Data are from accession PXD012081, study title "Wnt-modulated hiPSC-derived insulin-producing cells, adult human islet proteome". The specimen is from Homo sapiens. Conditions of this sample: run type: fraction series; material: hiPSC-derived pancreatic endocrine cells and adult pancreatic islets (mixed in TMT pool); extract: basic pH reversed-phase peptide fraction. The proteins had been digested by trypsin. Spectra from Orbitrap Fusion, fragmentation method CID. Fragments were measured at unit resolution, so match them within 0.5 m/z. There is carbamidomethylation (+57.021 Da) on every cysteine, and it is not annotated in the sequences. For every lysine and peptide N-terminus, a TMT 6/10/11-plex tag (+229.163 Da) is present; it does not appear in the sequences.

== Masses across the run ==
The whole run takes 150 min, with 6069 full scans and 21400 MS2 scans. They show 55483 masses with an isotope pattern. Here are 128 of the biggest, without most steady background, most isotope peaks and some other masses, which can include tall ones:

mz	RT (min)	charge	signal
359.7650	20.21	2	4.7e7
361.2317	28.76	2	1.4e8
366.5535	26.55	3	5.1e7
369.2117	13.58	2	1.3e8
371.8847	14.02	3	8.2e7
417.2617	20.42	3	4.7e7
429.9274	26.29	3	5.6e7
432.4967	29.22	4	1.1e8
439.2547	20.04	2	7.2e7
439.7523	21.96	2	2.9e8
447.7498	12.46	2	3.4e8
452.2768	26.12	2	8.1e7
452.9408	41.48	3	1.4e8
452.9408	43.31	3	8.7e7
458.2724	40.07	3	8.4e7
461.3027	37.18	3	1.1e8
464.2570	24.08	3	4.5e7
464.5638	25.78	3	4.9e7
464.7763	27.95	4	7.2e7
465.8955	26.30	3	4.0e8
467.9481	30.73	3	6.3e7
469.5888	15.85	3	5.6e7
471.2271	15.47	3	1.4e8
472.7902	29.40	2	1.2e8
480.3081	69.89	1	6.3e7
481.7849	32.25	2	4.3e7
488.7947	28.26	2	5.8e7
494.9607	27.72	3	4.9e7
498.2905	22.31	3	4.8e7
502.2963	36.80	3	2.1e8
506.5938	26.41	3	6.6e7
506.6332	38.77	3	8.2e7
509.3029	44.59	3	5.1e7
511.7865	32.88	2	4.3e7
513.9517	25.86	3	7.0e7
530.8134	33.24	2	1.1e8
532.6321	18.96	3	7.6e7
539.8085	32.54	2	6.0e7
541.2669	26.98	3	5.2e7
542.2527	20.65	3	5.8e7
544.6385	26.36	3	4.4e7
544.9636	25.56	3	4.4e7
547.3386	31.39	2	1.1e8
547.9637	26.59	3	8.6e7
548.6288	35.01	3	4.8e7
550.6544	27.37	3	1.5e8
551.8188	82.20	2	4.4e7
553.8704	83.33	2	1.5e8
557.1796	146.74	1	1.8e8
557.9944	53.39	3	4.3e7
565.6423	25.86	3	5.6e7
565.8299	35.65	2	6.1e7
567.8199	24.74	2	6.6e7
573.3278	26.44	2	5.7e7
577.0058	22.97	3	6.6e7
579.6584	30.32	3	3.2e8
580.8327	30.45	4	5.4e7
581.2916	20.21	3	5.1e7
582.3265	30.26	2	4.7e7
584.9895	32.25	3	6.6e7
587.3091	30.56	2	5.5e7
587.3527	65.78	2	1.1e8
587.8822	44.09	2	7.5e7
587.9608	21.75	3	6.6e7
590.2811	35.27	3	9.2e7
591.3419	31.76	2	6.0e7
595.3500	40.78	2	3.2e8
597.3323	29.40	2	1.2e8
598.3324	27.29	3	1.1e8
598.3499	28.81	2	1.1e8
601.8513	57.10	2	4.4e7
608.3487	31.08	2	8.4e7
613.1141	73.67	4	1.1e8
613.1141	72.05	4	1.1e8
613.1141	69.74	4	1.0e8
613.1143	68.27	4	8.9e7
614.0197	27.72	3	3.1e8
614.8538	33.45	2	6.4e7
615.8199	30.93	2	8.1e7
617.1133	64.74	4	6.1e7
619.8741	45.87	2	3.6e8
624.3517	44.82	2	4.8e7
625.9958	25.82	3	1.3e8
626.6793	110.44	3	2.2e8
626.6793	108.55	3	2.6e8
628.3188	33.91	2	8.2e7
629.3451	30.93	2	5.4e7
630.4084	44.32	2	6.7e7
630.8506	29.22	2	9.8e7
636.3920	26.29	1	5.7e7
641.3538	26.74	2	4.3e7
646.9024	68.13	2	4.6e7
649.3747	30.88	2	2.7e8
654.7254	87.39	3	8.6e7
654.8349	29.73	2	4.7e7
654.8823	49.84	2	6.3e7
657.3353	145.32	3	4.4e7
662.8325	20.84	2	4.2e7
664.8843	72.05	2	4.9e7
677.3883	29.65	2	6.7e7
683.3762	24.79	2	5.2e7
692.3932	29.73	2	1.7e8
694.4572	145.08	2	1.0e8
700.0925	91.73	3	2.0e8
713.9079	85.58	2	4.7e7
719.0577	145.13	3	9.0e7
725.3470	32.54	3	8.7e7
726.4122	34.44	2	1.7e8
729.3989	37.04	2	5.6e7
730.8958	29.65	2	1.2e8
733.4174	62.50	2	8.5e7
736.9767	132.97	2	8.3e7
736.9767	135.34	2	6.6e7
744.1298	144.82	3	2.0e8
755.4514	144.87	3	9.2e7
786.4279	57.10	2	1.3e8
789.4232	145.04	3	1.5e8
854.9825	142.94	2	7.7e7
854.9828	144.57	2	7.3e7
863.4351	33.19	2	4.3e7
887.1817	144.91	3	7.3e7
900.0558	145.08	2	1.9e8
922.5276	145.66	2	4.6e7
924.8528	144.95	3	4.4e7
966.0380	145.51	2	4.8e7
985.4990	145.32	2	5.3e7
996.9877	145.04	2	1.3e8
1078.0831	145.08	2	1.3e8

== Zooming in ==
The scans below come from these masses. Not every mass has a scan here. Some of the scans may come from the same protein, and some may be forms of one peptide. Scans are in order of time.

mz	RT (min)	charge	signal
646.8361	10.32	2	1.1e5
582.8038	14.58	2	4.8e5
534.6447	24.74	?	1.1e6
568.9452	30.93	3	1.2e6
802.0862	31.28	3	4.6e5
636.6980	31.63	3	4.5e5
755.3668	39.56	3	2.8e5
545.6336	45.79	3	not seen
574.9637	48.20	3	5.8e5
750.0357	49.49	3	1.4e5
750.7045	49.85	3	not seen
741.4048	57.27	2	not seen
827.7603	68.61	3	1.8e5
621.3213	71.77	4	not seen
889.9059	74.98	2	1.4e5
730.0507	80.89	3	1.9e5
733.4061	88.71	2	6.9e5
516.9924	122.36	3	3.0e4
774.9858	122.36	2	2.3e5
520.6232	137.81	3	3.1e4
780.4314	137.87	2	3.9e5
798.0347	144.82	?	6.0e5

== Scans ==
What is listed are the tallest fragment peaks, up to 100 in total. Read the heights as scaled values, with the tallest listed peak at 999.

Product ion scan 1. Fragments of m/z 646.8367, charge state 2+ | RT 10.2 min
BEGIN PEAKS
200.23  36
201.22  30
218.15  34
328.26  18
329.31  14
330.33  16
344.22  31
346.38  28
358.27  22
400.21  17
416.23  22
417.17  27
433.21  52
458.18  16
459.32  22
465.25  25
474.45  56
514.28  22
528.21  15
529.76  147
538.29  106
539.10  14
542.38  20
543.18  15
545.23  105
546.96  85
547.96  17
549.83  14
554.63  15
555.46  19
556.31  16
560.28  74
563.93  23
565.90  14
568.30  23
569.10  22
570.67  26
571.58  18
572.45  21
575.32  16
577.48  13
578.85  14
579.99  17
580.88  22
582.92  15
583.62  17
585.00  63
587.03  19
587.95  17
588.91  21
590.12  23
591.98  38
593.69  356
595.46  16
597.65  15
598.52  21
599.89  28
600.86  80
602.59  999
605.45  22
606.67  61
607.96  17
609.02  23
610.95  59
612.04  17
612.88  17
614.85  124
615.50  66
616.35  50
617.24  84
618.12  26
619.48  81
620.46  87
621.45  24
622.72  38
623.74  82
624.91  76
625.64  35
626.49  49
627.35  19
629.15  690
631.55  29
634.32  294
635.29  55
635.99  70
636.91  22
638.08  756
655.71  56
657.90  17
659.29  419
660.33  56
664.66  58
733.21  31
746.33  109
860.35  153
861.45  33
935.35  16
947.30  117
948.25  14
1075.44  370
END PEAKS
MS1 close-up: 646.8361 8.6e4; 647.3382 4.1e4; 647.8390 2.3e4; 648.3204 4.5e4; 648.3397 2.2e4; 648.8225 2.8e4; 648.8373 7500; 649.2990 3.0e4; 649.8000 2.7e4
Peak annotations: y2 +QA at 218.15, y4 +SQ at 433.21, y5 +N at 546.96, y6 +S at 634.32, y7 +V at 733.21, b1 +Q at 358.27, b2 +T at 459.32, b3 +T at 560.28, b4 +V at 659.29, b5 +S at 746.33, b6 +N at 860.35, b7 +S at 947.30, b8 +Q at 1075.44, y6-NH3 at 617.24, precursor-H2O(2+) at 638.08, y5 isotope at 547.96, y6-NH3 isotope at 618.12, y6 isotope at 635.29, b4 isotope at 660.33, b6 isotope at 861.45, b7 isotope at 948.25
Top hit: QTTVSNSQQA
Conf.: firm, 99%
Lower-ranked matches: none found

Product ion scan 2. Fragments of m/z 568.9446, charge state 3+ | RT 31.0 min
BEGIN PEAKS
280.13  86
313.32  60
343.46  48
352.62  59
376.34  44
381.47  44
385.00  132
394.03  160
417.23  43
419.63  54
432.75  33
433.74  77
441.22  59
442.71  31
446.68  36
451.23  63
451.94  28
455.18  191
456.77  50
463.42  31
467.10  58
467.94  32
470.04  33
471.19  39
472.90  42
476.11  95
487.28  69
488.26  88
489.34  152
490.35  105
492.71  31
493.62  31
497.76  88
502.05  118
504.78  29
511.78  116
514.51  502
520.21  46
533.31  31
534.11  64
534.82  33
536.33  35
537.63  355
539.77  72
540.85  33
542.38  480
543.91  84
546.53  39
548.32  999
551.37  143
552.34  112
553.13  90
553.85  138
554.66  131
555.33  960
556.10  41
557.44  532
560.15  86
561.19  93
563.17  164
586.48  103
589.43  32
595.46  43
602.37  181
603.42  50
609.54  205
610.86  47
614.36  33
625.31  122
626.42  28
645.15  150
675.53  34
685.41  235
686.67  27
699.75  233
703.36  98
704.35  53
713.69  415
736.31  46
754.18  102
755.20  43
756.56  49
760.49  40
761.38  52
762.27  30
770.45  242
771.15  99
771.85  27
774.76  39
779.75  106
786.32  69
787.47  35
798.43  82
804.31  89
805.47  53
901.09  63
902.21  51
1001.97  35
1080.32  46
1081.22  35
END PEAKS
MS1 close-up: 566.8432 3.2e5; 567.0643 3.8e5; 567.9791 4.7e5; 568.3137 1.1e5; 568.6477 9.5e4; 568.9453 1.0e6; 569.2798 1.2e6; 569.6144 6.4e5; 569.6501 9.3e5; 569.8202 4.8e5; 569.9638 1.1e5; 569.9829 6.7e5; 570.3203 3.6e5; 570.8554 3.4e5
Peak annotations: y2 +NM(+15.99) at 280.13, y3 +H at 417.23, y4 +A at 488.26, y5 +H at 625.31, y6 +E at 754.18, y7(2+) +F at 451.23, y8(2+) +T at 502.05, b3 +TGT at 489.34, b4 +I at 602.37, b5 +T at 703.36, b6 +T at 804.31, b9(2+) +FEH at 609.54, b10(2+) +A at 645.15, b11(2+) +H at 713.69, b12(2+) +N at 770.45, b5-H2O at 685.41, b6-H2O(2+) at 394.03, b11(3+) or b7(2+) at 476.11, precursor-H2O(3+) at 563.17, b4 isotope at 603.42, y5 isotope at 626.42, b5 isotope at 704.35, y6 isotope at 755.20, b6 isotope at 805.47
Top hit: TGTITTFEHAHNM(+15.99)
Conf.: firm, 99%
Lower-ranked matches: none found

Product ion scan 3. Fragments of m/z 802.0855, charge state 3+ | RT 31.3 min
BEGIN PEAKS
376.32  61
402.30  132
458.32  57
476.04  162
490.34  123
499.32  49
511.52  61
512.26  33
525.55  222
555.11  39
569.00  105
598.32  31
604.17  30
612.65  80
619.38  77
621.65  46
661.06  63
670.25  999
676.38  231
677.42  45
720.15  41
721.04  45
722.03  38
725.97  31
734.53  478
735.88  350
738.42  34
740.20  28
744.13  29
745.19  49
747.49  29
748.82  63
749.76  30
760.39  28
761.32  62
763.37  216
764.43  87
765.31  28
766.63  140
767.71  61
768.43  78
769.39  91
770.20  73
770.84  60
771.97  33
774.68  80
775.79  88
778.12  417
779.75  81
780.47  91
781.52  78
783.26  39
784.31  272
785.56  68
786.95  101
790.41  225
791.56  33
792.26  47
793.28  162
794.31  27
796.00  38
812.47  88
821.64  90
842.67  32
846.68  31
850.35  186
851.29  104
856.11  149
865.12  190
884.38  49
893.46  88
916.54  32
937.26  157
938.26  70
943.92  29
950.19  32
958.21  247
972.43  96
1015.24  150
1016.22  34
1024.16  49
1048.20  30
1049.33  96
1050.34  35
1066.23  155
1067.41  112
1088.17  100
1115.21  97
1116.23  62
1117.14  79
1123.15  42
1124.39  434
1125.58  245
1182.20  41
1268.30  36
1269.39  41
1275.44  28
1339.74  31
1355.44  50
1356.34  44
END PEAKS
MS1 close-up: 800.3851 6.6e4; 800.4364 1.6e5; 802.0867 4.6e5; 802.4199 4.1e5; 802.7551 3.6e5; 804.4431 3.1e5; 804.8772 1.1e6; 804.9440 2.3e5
Peak annotations: y1 +K at 376.32, y2 +N at 490.34, y3 +E at 619.38, y4 +G at 676.38, y5 +S at 763.37, y6 +S at 850.35, y7 +S at 937.26, y11 at 1355.44, b3(2+) +SKE at 402.30, b4(2+) +F at 476.04, b5(2+) +V at 525.55, b6(2+) +S at 569.00, b8(2+) +SD at 670.25, b9(2+) +E at 734.53, b10(2+) +S at 778.12, b11(2+) +S at 821.64, b12(2+) +S at 865.12, b13(2+) +G at 893.46, b14(2+) +E at 958.21, b15(2+) +N at 1015.24, b11-H2O(2+) at 812.47, b12-H2O(2+) at 856.11, b5 or y8-NH3 at 1049.33, y4 isotope at 677.42, y5 isotope at 764.43, y6 isotope at 851.29, y7 isotope at 938.26, y11 isotope at 1356.34
Top hit: SKEFVSSDESSSGENK
Conf.: firm, 99%
Lower-ranked matches: none found

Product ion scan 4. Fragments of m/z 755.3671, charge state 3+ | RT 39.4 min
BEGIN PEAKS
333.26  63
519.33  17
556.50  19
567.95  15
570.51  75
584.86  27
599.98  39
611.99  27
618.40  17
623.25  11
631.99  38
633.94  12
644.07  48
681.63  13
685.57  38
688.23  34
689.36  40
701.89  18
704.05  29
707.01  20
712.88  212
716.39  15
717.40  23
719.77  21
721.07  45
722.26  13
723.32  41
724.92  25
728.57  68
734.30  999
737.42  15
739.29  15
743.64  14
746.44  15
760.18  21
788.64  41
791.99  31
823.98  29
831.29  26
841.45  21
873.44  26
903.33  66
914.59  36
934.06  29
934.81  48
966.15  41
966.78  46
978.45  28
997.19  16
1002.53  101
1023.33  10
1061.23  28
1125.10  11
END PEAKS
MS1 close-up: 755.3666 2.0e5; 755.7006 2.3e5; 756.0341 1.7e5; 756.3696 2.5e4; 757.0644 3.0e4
Peak annotations: y3 +GTR at 333.26, y7 at 689.36, y9 +AA at 831.29, y10 +M(+15.99) at 978.45, y12(2+) +HM(+15.99) at 631.99, b4 at 688.23, b6 +SQ at 903.33, b7 +V at 1002.53, b9(2+) +HM(+15.99) at 644.07, b10(2+) +M(+15.99) at 717.40, b13(2+) +AAA at 823.98, b14(2+) +V at 873.44
Top hit: ELSESQVHM(+15.99)M(+15.99)AAAVADGTR
Conf.: firm, 99%
Lower-ranked matches: none found

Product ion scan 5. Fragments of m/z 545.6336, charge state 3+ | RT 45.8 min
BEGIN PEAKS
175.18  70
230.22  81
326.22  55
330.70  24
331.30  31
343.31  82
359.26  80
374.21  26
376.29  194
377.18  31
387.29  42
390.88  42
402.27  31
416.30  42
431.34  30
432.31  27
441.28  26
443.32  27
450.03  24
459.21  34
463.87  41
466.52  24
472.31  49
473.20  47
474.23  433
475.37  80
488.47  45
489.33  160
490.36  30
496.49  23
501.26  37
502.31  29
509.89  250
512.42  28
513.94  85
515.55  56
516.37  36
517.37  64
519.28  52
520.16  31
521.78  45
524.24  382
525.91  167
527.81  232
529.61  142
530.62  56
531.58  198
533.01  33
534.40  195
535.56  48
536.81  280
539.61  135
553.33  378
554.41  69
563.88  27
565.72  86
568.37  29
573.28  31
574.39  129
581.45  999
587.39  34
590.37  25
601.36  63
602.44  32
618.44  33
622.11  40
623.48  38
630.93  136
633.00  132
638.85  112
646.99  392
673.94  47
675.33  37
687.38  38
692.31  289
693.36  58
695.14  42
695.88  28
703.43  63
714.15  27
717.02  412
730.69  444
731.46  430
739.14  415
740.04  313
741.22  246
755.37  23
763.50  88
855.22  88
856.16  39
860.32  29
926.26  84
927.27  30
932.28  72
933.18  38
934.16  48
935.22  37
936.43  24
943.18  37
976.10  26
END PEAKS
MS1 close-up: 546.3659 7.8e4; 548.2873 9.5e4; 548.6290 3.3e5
Peak annotations: y1 +R at 175.18, y3 +PA at 343.31, y5 +PL at 553.33, y10(2+) at 581.45, y11(2+) +D at 638.85, b1 +E at 359.26, b2 +D at 474.23, b4 +AF at 692.31, b5 +Y at 855.22, b6 +A at 926.26, b9(2+) +RPL at 646.99, b11(2+) +PA at 730.69, precursor-H2O(3+) at 539.61, b2 isotope at 475.37, y5 isotope at 554.41, b4 isotope at 693.36, b5 isotope at 856.16, b6 isotope at 927.27
Top hit: EDAFYARPLPAR
Conf.: firm, 99%
Lower-ranked matches: none found

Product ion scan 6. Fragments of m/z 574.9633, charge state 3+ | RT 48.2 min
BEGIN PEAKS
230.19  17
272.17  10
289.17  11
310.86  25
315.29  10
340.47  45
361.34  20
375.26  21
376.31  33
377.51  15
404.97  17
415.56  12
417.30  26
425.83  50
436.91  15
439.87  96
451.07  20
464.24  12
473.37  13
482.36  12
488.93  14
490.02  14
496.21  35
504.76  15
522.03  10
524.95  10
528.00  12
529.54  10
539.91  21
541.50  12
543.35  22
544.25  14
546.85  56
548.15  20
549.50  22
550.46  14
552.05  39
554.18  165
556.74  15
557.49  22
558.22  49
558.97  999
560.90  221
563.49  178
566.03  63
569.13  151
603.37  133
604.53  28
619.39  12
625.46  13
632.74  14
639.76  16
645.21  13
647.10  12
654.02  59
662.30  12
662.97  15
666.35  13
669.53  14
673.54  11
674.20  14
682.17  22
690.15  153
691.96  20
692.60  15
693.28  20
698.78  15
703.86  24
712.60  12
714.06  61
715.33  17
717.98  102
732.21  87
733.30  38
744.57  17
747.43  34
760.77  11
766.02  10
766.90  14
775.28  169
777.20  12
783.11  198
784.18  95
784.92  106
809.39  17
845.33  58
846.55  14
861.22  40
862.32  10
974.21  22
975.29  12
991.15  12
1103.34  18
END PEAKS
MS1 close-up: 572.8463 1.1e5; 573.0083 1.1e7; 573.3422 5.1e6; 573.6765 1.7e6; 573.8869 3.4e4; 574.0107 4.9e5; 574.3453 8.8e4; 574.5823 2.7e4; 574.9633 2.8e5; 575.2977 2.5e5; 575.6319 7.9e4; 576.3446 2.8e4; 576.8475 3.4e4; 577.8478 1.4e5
Peak annotations: y3 +QNR at 417.30, y5 +EW at 732.21, y6 +L at 845.33, b3(2+) +FSR at 310.86, b4(2+) +E at 375.26, b5(2+) +E at 439.87, b6(2+) +L at 496.21, b7(2+) +E at 560.90, b8(2+) +W at 654.02, b9(2+) +Q at 717.98, b10(2+) +N at 775.28, y4 or b3-NH3 at 603.37, precursor-H2O(3+) at 569.13, y5 isotope at 733.30
Top hit: FSREELEWQNR
Conf.: firm, 99%
Lower-ranked matches: none found

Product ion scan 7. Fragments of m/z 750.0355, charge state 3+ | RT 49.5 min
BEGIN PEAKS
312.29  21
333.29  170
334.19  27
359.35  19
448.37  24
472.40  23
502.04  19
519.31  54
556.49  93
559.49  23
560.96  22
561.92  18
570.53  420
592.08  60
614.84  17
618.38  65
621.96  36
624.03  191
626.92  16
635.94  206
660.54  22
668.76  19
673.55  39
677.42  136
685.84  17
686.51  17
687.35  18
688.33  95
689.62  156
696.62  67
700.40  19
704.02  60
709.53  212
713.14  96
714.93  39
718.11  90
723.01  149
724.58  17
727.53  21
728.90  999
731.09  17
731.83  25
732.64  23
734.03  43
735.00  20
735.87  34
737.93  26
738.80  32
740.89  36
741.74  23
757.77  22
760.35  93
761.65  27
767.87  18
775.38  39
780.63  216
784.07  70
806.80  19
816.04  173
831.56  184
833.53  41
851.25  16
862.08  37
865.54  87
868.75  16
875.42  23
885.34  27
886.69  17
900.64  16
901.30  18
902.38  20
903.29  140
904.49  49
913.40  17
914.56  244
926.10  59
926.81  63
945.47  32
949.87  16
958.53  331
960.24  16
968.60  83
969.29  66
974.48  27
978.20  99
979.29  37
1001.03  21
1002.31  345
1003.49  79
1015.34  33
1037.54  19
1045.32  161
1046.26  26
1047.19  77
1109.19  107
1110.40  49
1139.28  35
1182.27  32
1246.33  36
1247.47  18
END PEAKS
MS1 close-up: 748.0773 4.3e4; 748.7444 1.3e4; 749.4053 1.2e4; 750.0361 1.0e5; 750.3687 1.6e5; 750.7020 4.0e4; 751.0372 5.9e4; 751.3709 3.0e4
Against scan 4, this peptide measures about 15.99 Da lighter. Shared peaks include that scan's b4, b6, b7, y3 and y9. Moved by the same mass, divided by the ion's charge: that scan's b9(2+) to 635.94, b10(2+) to 709.53, b13(2+) to 816.04, b14(2+) to 865.54, y12(2+) to 624.03.
Peak annotations: y3 +GTR at 333.29, y4 +D at 448.37, y5 +A at 519.31, y6 +V at 618.38, y8 +AA at 760.35, y9 +A at 831.56, y12(2+) +HMM(+15.99) at 624.03, y18(2+) at 945.47, b2 +EL at 472.40, b4 +SE at 688.33, b5 +S at 775.38, b6 +Q at 903.29, b7 +V at 1002.31, b8(2+) +H at 570.53, b9(2+) +M at 635.94, b10(2+) +M(+15.99) at 709.53, b13(2+) +AAA at 816.04, b14(2+) +V at 865.54, b16(2+) +AD at 958.53, b12(2+) or y15(2+) at 780.63, b17-H2O(2+) or y10 at 978.20, b6 isotope at 904.49, b7 isotope at 1003.49
Top hit: ELSESQVHMM(+15.99)AAAVADGTR
Conf.: firm, 98%
Lower-ranked matches: none found

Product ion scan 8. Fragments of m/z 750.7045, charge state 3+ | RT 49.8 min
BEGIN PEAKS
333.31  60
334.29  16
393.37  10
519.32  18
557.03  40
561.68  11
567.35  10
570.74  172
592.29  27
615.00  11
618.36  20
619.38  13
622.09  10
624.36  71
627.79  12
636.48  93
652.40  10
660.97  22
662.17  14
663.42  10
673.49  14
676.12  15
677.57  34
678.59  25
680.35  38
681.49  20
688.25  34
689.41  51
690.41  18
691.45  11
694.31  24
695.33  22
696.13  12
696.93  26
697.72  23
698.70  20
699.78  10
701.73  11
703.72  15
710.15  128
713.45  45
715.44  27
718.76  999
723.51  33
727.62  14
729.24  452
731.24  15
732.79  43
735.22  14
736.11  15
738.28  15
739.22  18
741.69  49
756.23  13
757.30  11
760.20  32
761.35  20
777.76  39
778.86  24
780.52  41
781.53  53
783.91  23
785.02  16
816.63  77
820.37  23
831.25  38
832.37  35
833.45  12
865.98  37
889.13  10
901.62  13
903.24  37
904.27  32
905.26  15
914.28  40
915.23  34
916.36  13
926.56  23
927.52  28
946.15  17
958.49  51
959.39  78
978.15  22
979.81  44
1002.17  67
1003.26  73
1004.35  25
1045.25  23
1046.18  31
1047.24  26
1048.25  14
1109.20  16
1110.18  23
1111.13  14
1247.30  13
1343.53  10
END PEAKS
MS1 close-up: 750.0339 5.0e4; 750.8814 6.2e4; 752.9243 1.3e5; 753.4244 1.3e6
Peak annotations: y3 +GTR at 333.31, y6 +VAD at 618.36, y7 +A at 689.41, y8 +A at 760.20, y9 +A at 831.25, b4 at 688.25, b8(2+) at 570.74, b9(2+) +M at 636.48, b10(2+) +M(+15.99) at 710.15, b14(2+) at 865.98, y14-H2O(2+) or y14-NH3(2+) at 729.24, y7 isotope at 690.41, y8 isotope at 761.35
Top hit: ELSESQ(+0.98)VHMM(+15.99)AAAVADGTR at M+1
Conf.: good, 85%
Lower-ranked matches: other (speculative, 15%)

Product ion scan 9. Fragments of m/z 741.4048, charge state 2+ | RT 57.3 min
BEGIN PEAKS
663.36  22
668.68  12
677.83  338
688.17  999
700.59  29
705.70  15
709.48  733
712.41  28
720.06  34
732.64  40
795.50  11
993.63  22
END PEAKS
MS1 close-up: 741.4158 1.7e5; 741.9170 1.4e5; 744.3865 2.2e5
Peak annotations: precursor-H2O(2+) at 732.64
Top hit: TLM(+15.99)NTIM(+15.99)QLR
Conf.: tentative, 60%
Lower-ranked matches: other (tentative, 40%)

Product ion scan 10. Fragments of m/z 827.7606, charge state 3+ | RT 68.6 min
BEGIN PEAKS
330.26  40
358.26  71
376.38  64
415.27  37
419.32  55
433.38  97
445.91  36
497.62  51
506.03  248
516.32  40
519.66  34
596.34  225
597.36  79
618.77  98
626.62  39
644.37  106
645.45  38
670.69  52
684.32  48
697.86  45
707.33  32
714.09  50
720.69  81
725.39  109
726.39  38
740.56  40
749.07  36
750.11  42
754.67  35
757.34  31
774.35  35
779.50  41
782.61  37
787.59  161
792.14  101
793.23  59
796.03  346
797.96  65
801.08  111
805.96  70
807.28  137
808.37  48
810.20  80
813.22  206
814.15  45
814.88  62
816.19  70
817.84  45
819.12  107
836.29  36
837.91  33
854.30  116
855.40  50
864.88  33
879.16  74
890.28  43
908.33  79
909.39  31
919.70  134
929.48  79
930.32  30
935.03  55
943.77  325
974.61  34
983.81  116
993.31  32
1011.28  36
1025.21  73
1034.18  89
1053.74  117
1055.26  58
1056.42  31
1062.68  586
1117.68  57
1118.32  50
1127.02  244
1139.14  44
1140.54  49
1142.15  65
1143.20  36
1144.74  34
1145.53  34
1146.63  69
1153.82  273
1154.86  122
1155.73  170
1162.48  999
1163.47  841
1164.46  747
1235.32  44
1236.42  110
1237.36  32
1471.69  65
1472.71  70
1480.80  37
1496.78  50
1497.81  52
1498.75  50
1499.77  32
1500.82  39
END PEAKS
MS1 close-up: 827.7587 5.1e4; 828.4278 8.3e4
Peak annotations: y1 +K at 376.38, y2 +G at 433.38, y3 +Y at 596.34, y4 +E at 725.39, y5 +E at 854.30, y6(2+) +R at 506.03, y11(2+) at 787.59, y12(2+) +T at 837.91, y13(2+) +Y at 919.70, y14(2+) +Q at 983.81, y15(2+) +T at 1034.18, y16(2+) +G at 1062.68, b3 +QGT at 516.32, b4 +Q at 644.37, b5 +Y at 807.28, b11 at 1471.69, b14(2+) +REE at 943.77, y4-H2O at 707.33, a1 at 330.26, b16(2+) or y16-H2O(2+) at 1053.74, y3 isotope at 597.36, b4 isotope at 645.45, y4 isotope at 726.39, b5 isotope at 808.37, y5 isotope at 855.40, b11 isotope at 1472.71
Top hit: QGTQYTFSSIEREEYGK
Conf.: firm, 99%
Lower-ranked matches: none found

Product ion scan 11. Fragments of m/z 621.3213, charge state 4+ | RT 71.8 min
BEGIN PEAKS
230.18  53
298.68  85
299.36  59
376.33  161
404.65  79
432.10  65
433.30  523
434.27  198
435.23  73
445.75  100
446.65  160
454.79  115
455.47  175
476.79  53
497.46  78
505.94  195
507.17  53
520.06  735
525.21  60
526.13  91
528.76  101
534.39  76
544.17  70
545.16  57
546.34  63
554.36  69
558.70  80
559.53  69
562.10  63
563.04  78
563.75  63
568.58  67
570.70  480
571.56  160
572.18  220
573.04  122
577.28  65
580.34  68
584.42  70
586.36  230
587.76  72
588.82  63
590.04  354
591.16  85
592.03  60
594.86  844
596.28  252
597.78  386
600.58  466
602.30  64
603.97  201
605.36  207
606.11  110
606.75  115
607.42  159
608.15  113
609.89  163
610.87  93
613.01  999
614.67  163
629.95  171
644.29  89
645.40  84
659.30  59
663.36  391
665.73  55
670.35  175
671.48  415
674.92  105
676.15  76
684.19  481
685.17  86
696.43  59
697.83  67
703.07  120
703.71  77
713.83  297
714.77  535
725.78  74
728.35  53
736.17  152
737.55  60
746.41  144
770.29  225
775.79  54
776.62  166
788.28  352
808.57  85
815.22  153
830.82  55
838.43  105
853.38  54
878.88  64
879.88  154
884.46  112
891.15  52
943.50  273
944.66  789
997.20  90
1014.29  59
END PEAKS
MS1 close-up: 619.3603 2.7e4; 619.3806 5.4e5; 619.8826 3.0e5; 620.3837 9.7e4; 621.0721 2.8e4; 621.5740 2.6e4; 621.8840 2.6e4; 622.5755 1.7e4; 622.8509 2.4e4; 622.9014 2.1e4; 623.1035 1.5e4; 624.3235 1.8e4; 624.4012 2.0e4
Peak annotations: y1 +K at 376.33, y2 +G at 433.30, y3 +Y at 596.28, y6(2+) +REE at 505.94, y9(2+) +SIE at 670.35, y10(2+) +S at 713.83, b4 at 644.29, b8(2+) at 572.18, b14(2+) at 943.50, y2 isotope at 434.27
Top hit: QGTQYTFSSIEREEYGK at M+1
Conf.: tentative, 45%
Lower-ranked matches: Q(+0.98)GTQYTFSSIEREEYGK (speculative, 30%); QGTQ(+0.98)YTFSSIEREEYGK (speculative, 15%)

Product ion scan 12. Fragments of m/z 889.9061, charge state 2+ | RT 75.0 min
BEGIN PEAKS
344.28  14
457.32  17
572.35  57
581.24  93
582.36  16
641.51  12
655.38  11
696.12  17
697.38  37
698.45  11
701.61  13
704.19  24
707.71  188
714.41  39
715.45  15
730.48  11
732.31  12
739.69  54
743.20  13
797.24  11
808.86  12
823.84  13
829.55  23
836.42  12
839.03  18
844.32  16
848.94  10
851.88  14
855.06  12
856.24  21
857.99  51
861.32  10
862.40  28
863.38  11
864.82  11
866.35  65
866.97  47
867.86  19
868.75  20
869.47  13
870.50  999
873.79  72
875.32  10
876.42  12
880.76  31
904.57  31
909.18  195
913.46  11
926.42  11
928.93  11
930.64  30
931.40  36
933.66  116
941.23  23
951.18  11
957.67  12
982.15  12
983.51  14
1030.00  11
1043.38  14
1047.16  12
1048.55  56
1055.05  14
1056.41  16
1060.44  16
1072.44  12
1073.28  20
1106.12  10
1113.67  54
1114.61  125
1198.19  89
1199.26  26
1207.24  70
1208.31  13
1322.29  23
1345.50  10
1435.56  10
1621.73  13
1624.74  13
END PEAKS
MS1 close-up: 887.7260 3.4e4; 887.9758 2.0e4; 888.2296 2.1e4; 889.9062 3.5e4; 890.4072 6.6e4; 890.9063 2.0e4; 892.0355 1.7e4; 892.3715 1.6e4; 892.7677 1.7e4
Peak annotations: y4 at 581.24, y9 at 1207.24, y10 +D at 1322.29, b3 +NID at 572.35, b8 at 1198.19, y7-H2O at 866.35, b4-H2O at 714.41, a4 at 704.19, precursor-H2O(2+) at 880.76, y4 isotope at 582.36, b4-H2O isotope at 715.45, b8 isotope at 1199.26, y9 isotope at 1208.31
Top hit: NIDCYSTDFCVR
Conf.: good, 90%
Lower-ranked matches: none found

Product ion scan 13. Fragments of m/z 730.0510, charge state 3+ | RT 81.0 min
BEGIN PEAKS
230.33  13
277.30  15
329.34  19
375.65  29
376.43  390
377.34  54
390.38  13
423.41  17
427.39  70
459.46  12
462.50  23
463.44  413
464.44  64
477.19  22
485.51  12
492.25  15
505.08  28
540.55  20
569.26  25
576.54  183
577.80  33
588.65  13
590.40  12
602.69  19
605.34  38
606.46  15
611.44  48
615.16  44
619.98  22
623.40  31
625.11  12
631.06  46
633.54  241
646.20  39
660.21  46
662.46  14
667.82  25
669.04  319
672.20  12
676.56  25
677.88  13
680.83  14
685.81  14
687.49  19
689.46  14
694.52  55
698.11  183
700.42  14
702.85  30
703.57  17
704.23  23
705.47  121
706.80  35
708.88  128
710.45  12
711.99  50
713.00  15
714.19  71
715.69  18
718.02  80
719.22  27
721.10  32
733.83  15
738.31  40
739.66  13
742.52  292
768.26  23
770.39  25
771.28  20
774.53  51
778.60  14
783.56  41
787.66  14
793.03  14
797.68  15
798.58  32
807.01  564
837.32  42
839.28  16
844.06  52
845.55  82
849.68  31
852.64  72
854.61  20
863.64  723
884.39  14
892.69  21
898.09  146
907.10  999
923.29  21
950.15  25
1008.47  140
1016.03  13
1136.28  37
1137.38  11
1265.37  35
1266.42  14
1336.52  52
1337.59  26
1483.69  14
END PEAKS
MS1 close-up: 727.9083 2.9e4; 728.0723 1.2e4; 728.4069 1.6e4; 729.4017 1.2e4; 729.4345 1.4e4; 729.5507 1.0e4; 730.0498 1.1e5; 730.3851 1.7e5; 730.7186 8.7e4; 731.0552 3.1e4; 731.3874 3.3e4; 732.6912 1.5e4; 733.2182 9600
Peak annotations: y1 +K at 376.43, y2 +S at 463.44, y3 +I at 576.54, y4 +E at 705.47, y5 +F at 852.64, y6(2+) +A at 462.50, b5 at 774.53, b6 +A at 845.55, b7 +Y at 1008.47, b7(2+) at 505.08, b9(2+) +QE at 633.54, b10(2+) +A at 669.04, b11(2+) +F at 742.52, b12(2+) +E at 807.01, b13(2+) +I at 863.64, b14(2+) +S at 907.10, b14-H2O(2+) at 898.09, y1 isotope at 377.34, y2 isotope at 464.44
Top hit: SNSQQAYQEAFEISK
Conf.: firm, 99%
Lower-ranked matches: none found

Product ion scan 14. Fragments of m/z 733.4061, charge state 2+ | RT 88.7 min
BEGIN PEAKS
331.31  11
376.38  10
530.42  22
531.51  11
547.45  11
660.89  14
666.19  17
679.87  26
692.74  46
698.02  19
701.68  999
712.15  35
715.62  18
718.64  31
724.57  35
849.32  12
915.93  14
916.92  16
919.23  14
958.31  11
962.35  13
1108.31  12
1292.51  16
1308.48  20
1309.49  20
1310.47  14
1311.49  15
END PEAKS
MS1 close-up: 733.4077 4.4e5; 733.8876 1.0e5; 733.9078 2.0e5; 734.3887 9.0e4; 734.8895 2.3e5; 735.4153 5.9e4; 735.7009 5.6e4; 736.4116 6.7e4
Peak annotations: y4-NH3 at 530.42, precursor-H2O(2+) at 724.57
Top hit: TLM(+15.99)NTIMQLR
Conf.: good, 90%
Lower-ranked matches: none found

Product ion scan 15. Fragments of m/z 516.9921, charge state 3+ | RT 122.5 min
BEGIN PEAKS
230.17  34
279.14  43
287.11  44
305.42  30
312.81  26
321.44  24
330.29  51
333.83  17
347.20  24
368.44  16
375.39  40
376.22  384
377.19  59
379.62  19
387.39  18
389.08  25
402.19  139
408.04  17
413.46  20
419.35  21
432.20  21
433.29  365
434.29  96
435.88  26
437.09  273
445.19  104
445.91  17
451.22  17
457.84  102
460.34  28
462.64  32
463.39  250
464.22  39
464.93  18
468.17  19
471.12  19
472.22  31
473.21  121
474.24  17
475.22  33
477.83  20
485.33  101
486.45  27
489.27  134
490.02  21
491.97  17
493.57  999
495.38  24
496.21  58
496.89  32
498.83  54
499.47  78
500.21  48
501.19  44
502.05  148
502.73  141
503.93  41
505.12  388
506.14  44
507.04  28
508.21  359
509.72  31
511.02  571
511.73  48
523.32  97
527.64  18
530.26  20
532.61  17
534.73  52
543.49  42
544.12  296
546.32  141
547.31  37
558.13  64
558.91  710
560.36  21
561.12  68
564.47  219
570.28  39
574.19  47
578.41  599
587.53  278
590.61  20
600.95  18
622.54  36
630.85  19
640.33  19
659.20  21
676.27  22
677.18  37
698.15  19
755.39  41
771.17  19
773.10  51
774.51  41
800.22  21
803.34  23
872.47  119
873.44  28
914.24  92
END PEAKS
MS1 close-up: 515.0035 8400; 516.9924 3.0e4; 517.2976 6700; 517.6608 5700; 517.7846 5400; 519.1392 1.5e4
Peak annotations: y1 +K at 376.22, y2 +S at 463.39, y3 +T at 564.47, y7(2+) at 489.27, b2 +TE at 460.34, b6 at 872.47, b7(2+) +L at 493.57, b8(2+) +T at 544.12, b9(2+) +S at 587.53, y3-H2O at 546.32, b9-H2O(2+) at 578.41, b6(2+) or y6-NH3(2+) at 437.09, y6(2+) or y2-H2O at 445.19, precursor-H2O(3+) at 511.02, y1 isotope at 377.19, y2 isotope at 464.22, b6 isotope at 873.44
Top hit: TEISLVLTSK
Conf.: firm, 99%
Lower-ranked matches: none found

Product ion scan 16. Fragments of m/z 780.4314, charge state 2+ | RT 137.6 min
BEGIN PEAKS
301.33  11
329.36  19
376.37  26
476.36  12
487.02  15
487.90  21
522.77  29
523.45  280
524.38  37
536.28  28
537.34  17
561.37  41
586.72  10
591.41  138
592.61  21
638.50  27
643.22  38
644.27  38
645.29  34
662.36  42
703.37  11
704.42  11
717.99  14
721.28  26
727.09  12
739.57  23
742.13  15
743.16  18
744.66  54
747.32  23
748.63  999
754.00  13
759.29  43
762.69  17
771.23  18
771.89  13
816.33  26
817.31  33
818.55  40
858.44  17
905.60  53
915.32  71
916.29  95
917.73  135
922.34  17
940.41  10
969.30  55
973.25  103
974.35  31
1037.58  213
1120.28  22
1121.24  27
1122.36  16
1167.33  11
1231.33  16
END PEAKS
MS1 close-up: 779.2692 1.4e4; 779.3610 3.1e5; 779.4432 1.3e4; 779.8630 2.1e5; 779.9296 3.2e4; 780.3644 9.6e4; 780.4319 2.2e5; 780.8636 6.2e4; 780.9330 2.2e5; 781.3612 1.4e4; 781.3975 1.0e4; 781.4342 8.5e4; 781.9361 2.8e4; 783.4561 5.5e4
Peak annotations: y1 +K at 376.37, y2 +F at 523.45, y3 +N(+0.98) at 638.50, b3 +VFD at 591.41, b4 +A at 662.36, b7 +IM(+15.99)N(+0.98) at 1037.58, y2 isotope at 524.38
Top hit: VFDAIM(+15.99)N(+0.98)FK
Conf.: firm, 99%
Lower-ranked matches: none found

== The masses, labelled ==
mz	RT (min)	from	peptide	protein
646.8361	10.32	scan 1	QTTVSNSQQA	YWHAB
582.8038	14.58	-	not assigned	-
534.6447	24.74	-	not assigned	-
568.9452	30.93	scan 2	TGTITTFEHAHNM(+15.99)	EEF2
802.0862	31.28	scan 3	SKEFVSSDESSSGENK	SSRP1
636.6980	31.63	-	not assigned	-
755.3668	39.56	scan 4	ELSESQVHM(+15.99)M(+15.99)AAAVADGTR	AKAP12
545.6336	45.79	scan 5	EDAFYARPLPAR	MBOAT7
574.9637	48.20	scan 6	FSREELEWQNR	LRSAM1
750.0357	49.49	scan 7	ELSESQVHMM(+15.99)AAAVADGTR	AKAP12
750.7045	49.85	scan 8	ELSESQ(+0.98)VHMM(+15.99)AAAVADGTR at M+1	AKAP12
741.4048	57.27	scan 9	TLM(+15.99)NTIM(+15.99)QLR (uncertain)	SMARCA4 (or a close relative), if the peptide is right
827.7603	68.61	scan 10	QGTQYTFSSIEREEYGK	SSRP1
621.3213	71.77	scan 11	QGTQYTFSSIEREEYGK at M+1 (modification uncertain)	SSRP1
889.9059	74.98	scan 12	NIDCYSTDFCVR	MBOAT7
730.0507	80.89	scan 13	SNSQQAYQEAFEISK	YWHAB
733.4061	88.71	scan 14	TLM(+15.99)NTIMQLR	SMARCA4 (or a close relative)
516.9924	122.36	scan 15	TEISLVLTSK	IQGAP2
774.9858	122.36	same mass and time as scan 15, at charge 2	TEISLVLTSK	IQGAP2
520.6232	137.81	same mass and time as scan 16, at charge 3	VFDAIM(+15.99)N(+0.98)FK	EEF2
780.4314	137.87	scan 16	VFDAIM(+15.99)N(+0.98)FK	EEF2
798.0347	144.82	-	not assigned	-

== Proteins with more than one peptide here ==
- Scans 1 and 13: 2 peptides of 14-3-3 protein beta/alpha (YWHAB, P31946). These scans cover residues 141-159 of its 246 residues.
- Scans 2 and 16: 2 peptides of Elongation factor 2 (EEF2, P13639). These scans cover residues 300-308 and 482-494 of its 858 residues.
- Scans 3, 10 and 11: 2 peptides of FACT complex subunit SSRP1 (SSRP1, Q08945). These scans cover residues 397-413 and 662-677 of its 709 residues.
- Scans 5 and 12: 2 peptides of Membrane-bound acylglycerophosphatidylinositol O-acyltransferase MBOAT7 (MBOAT7, Q96N66). These scans cover residues 219-230 and 301-312 of its 472 residues.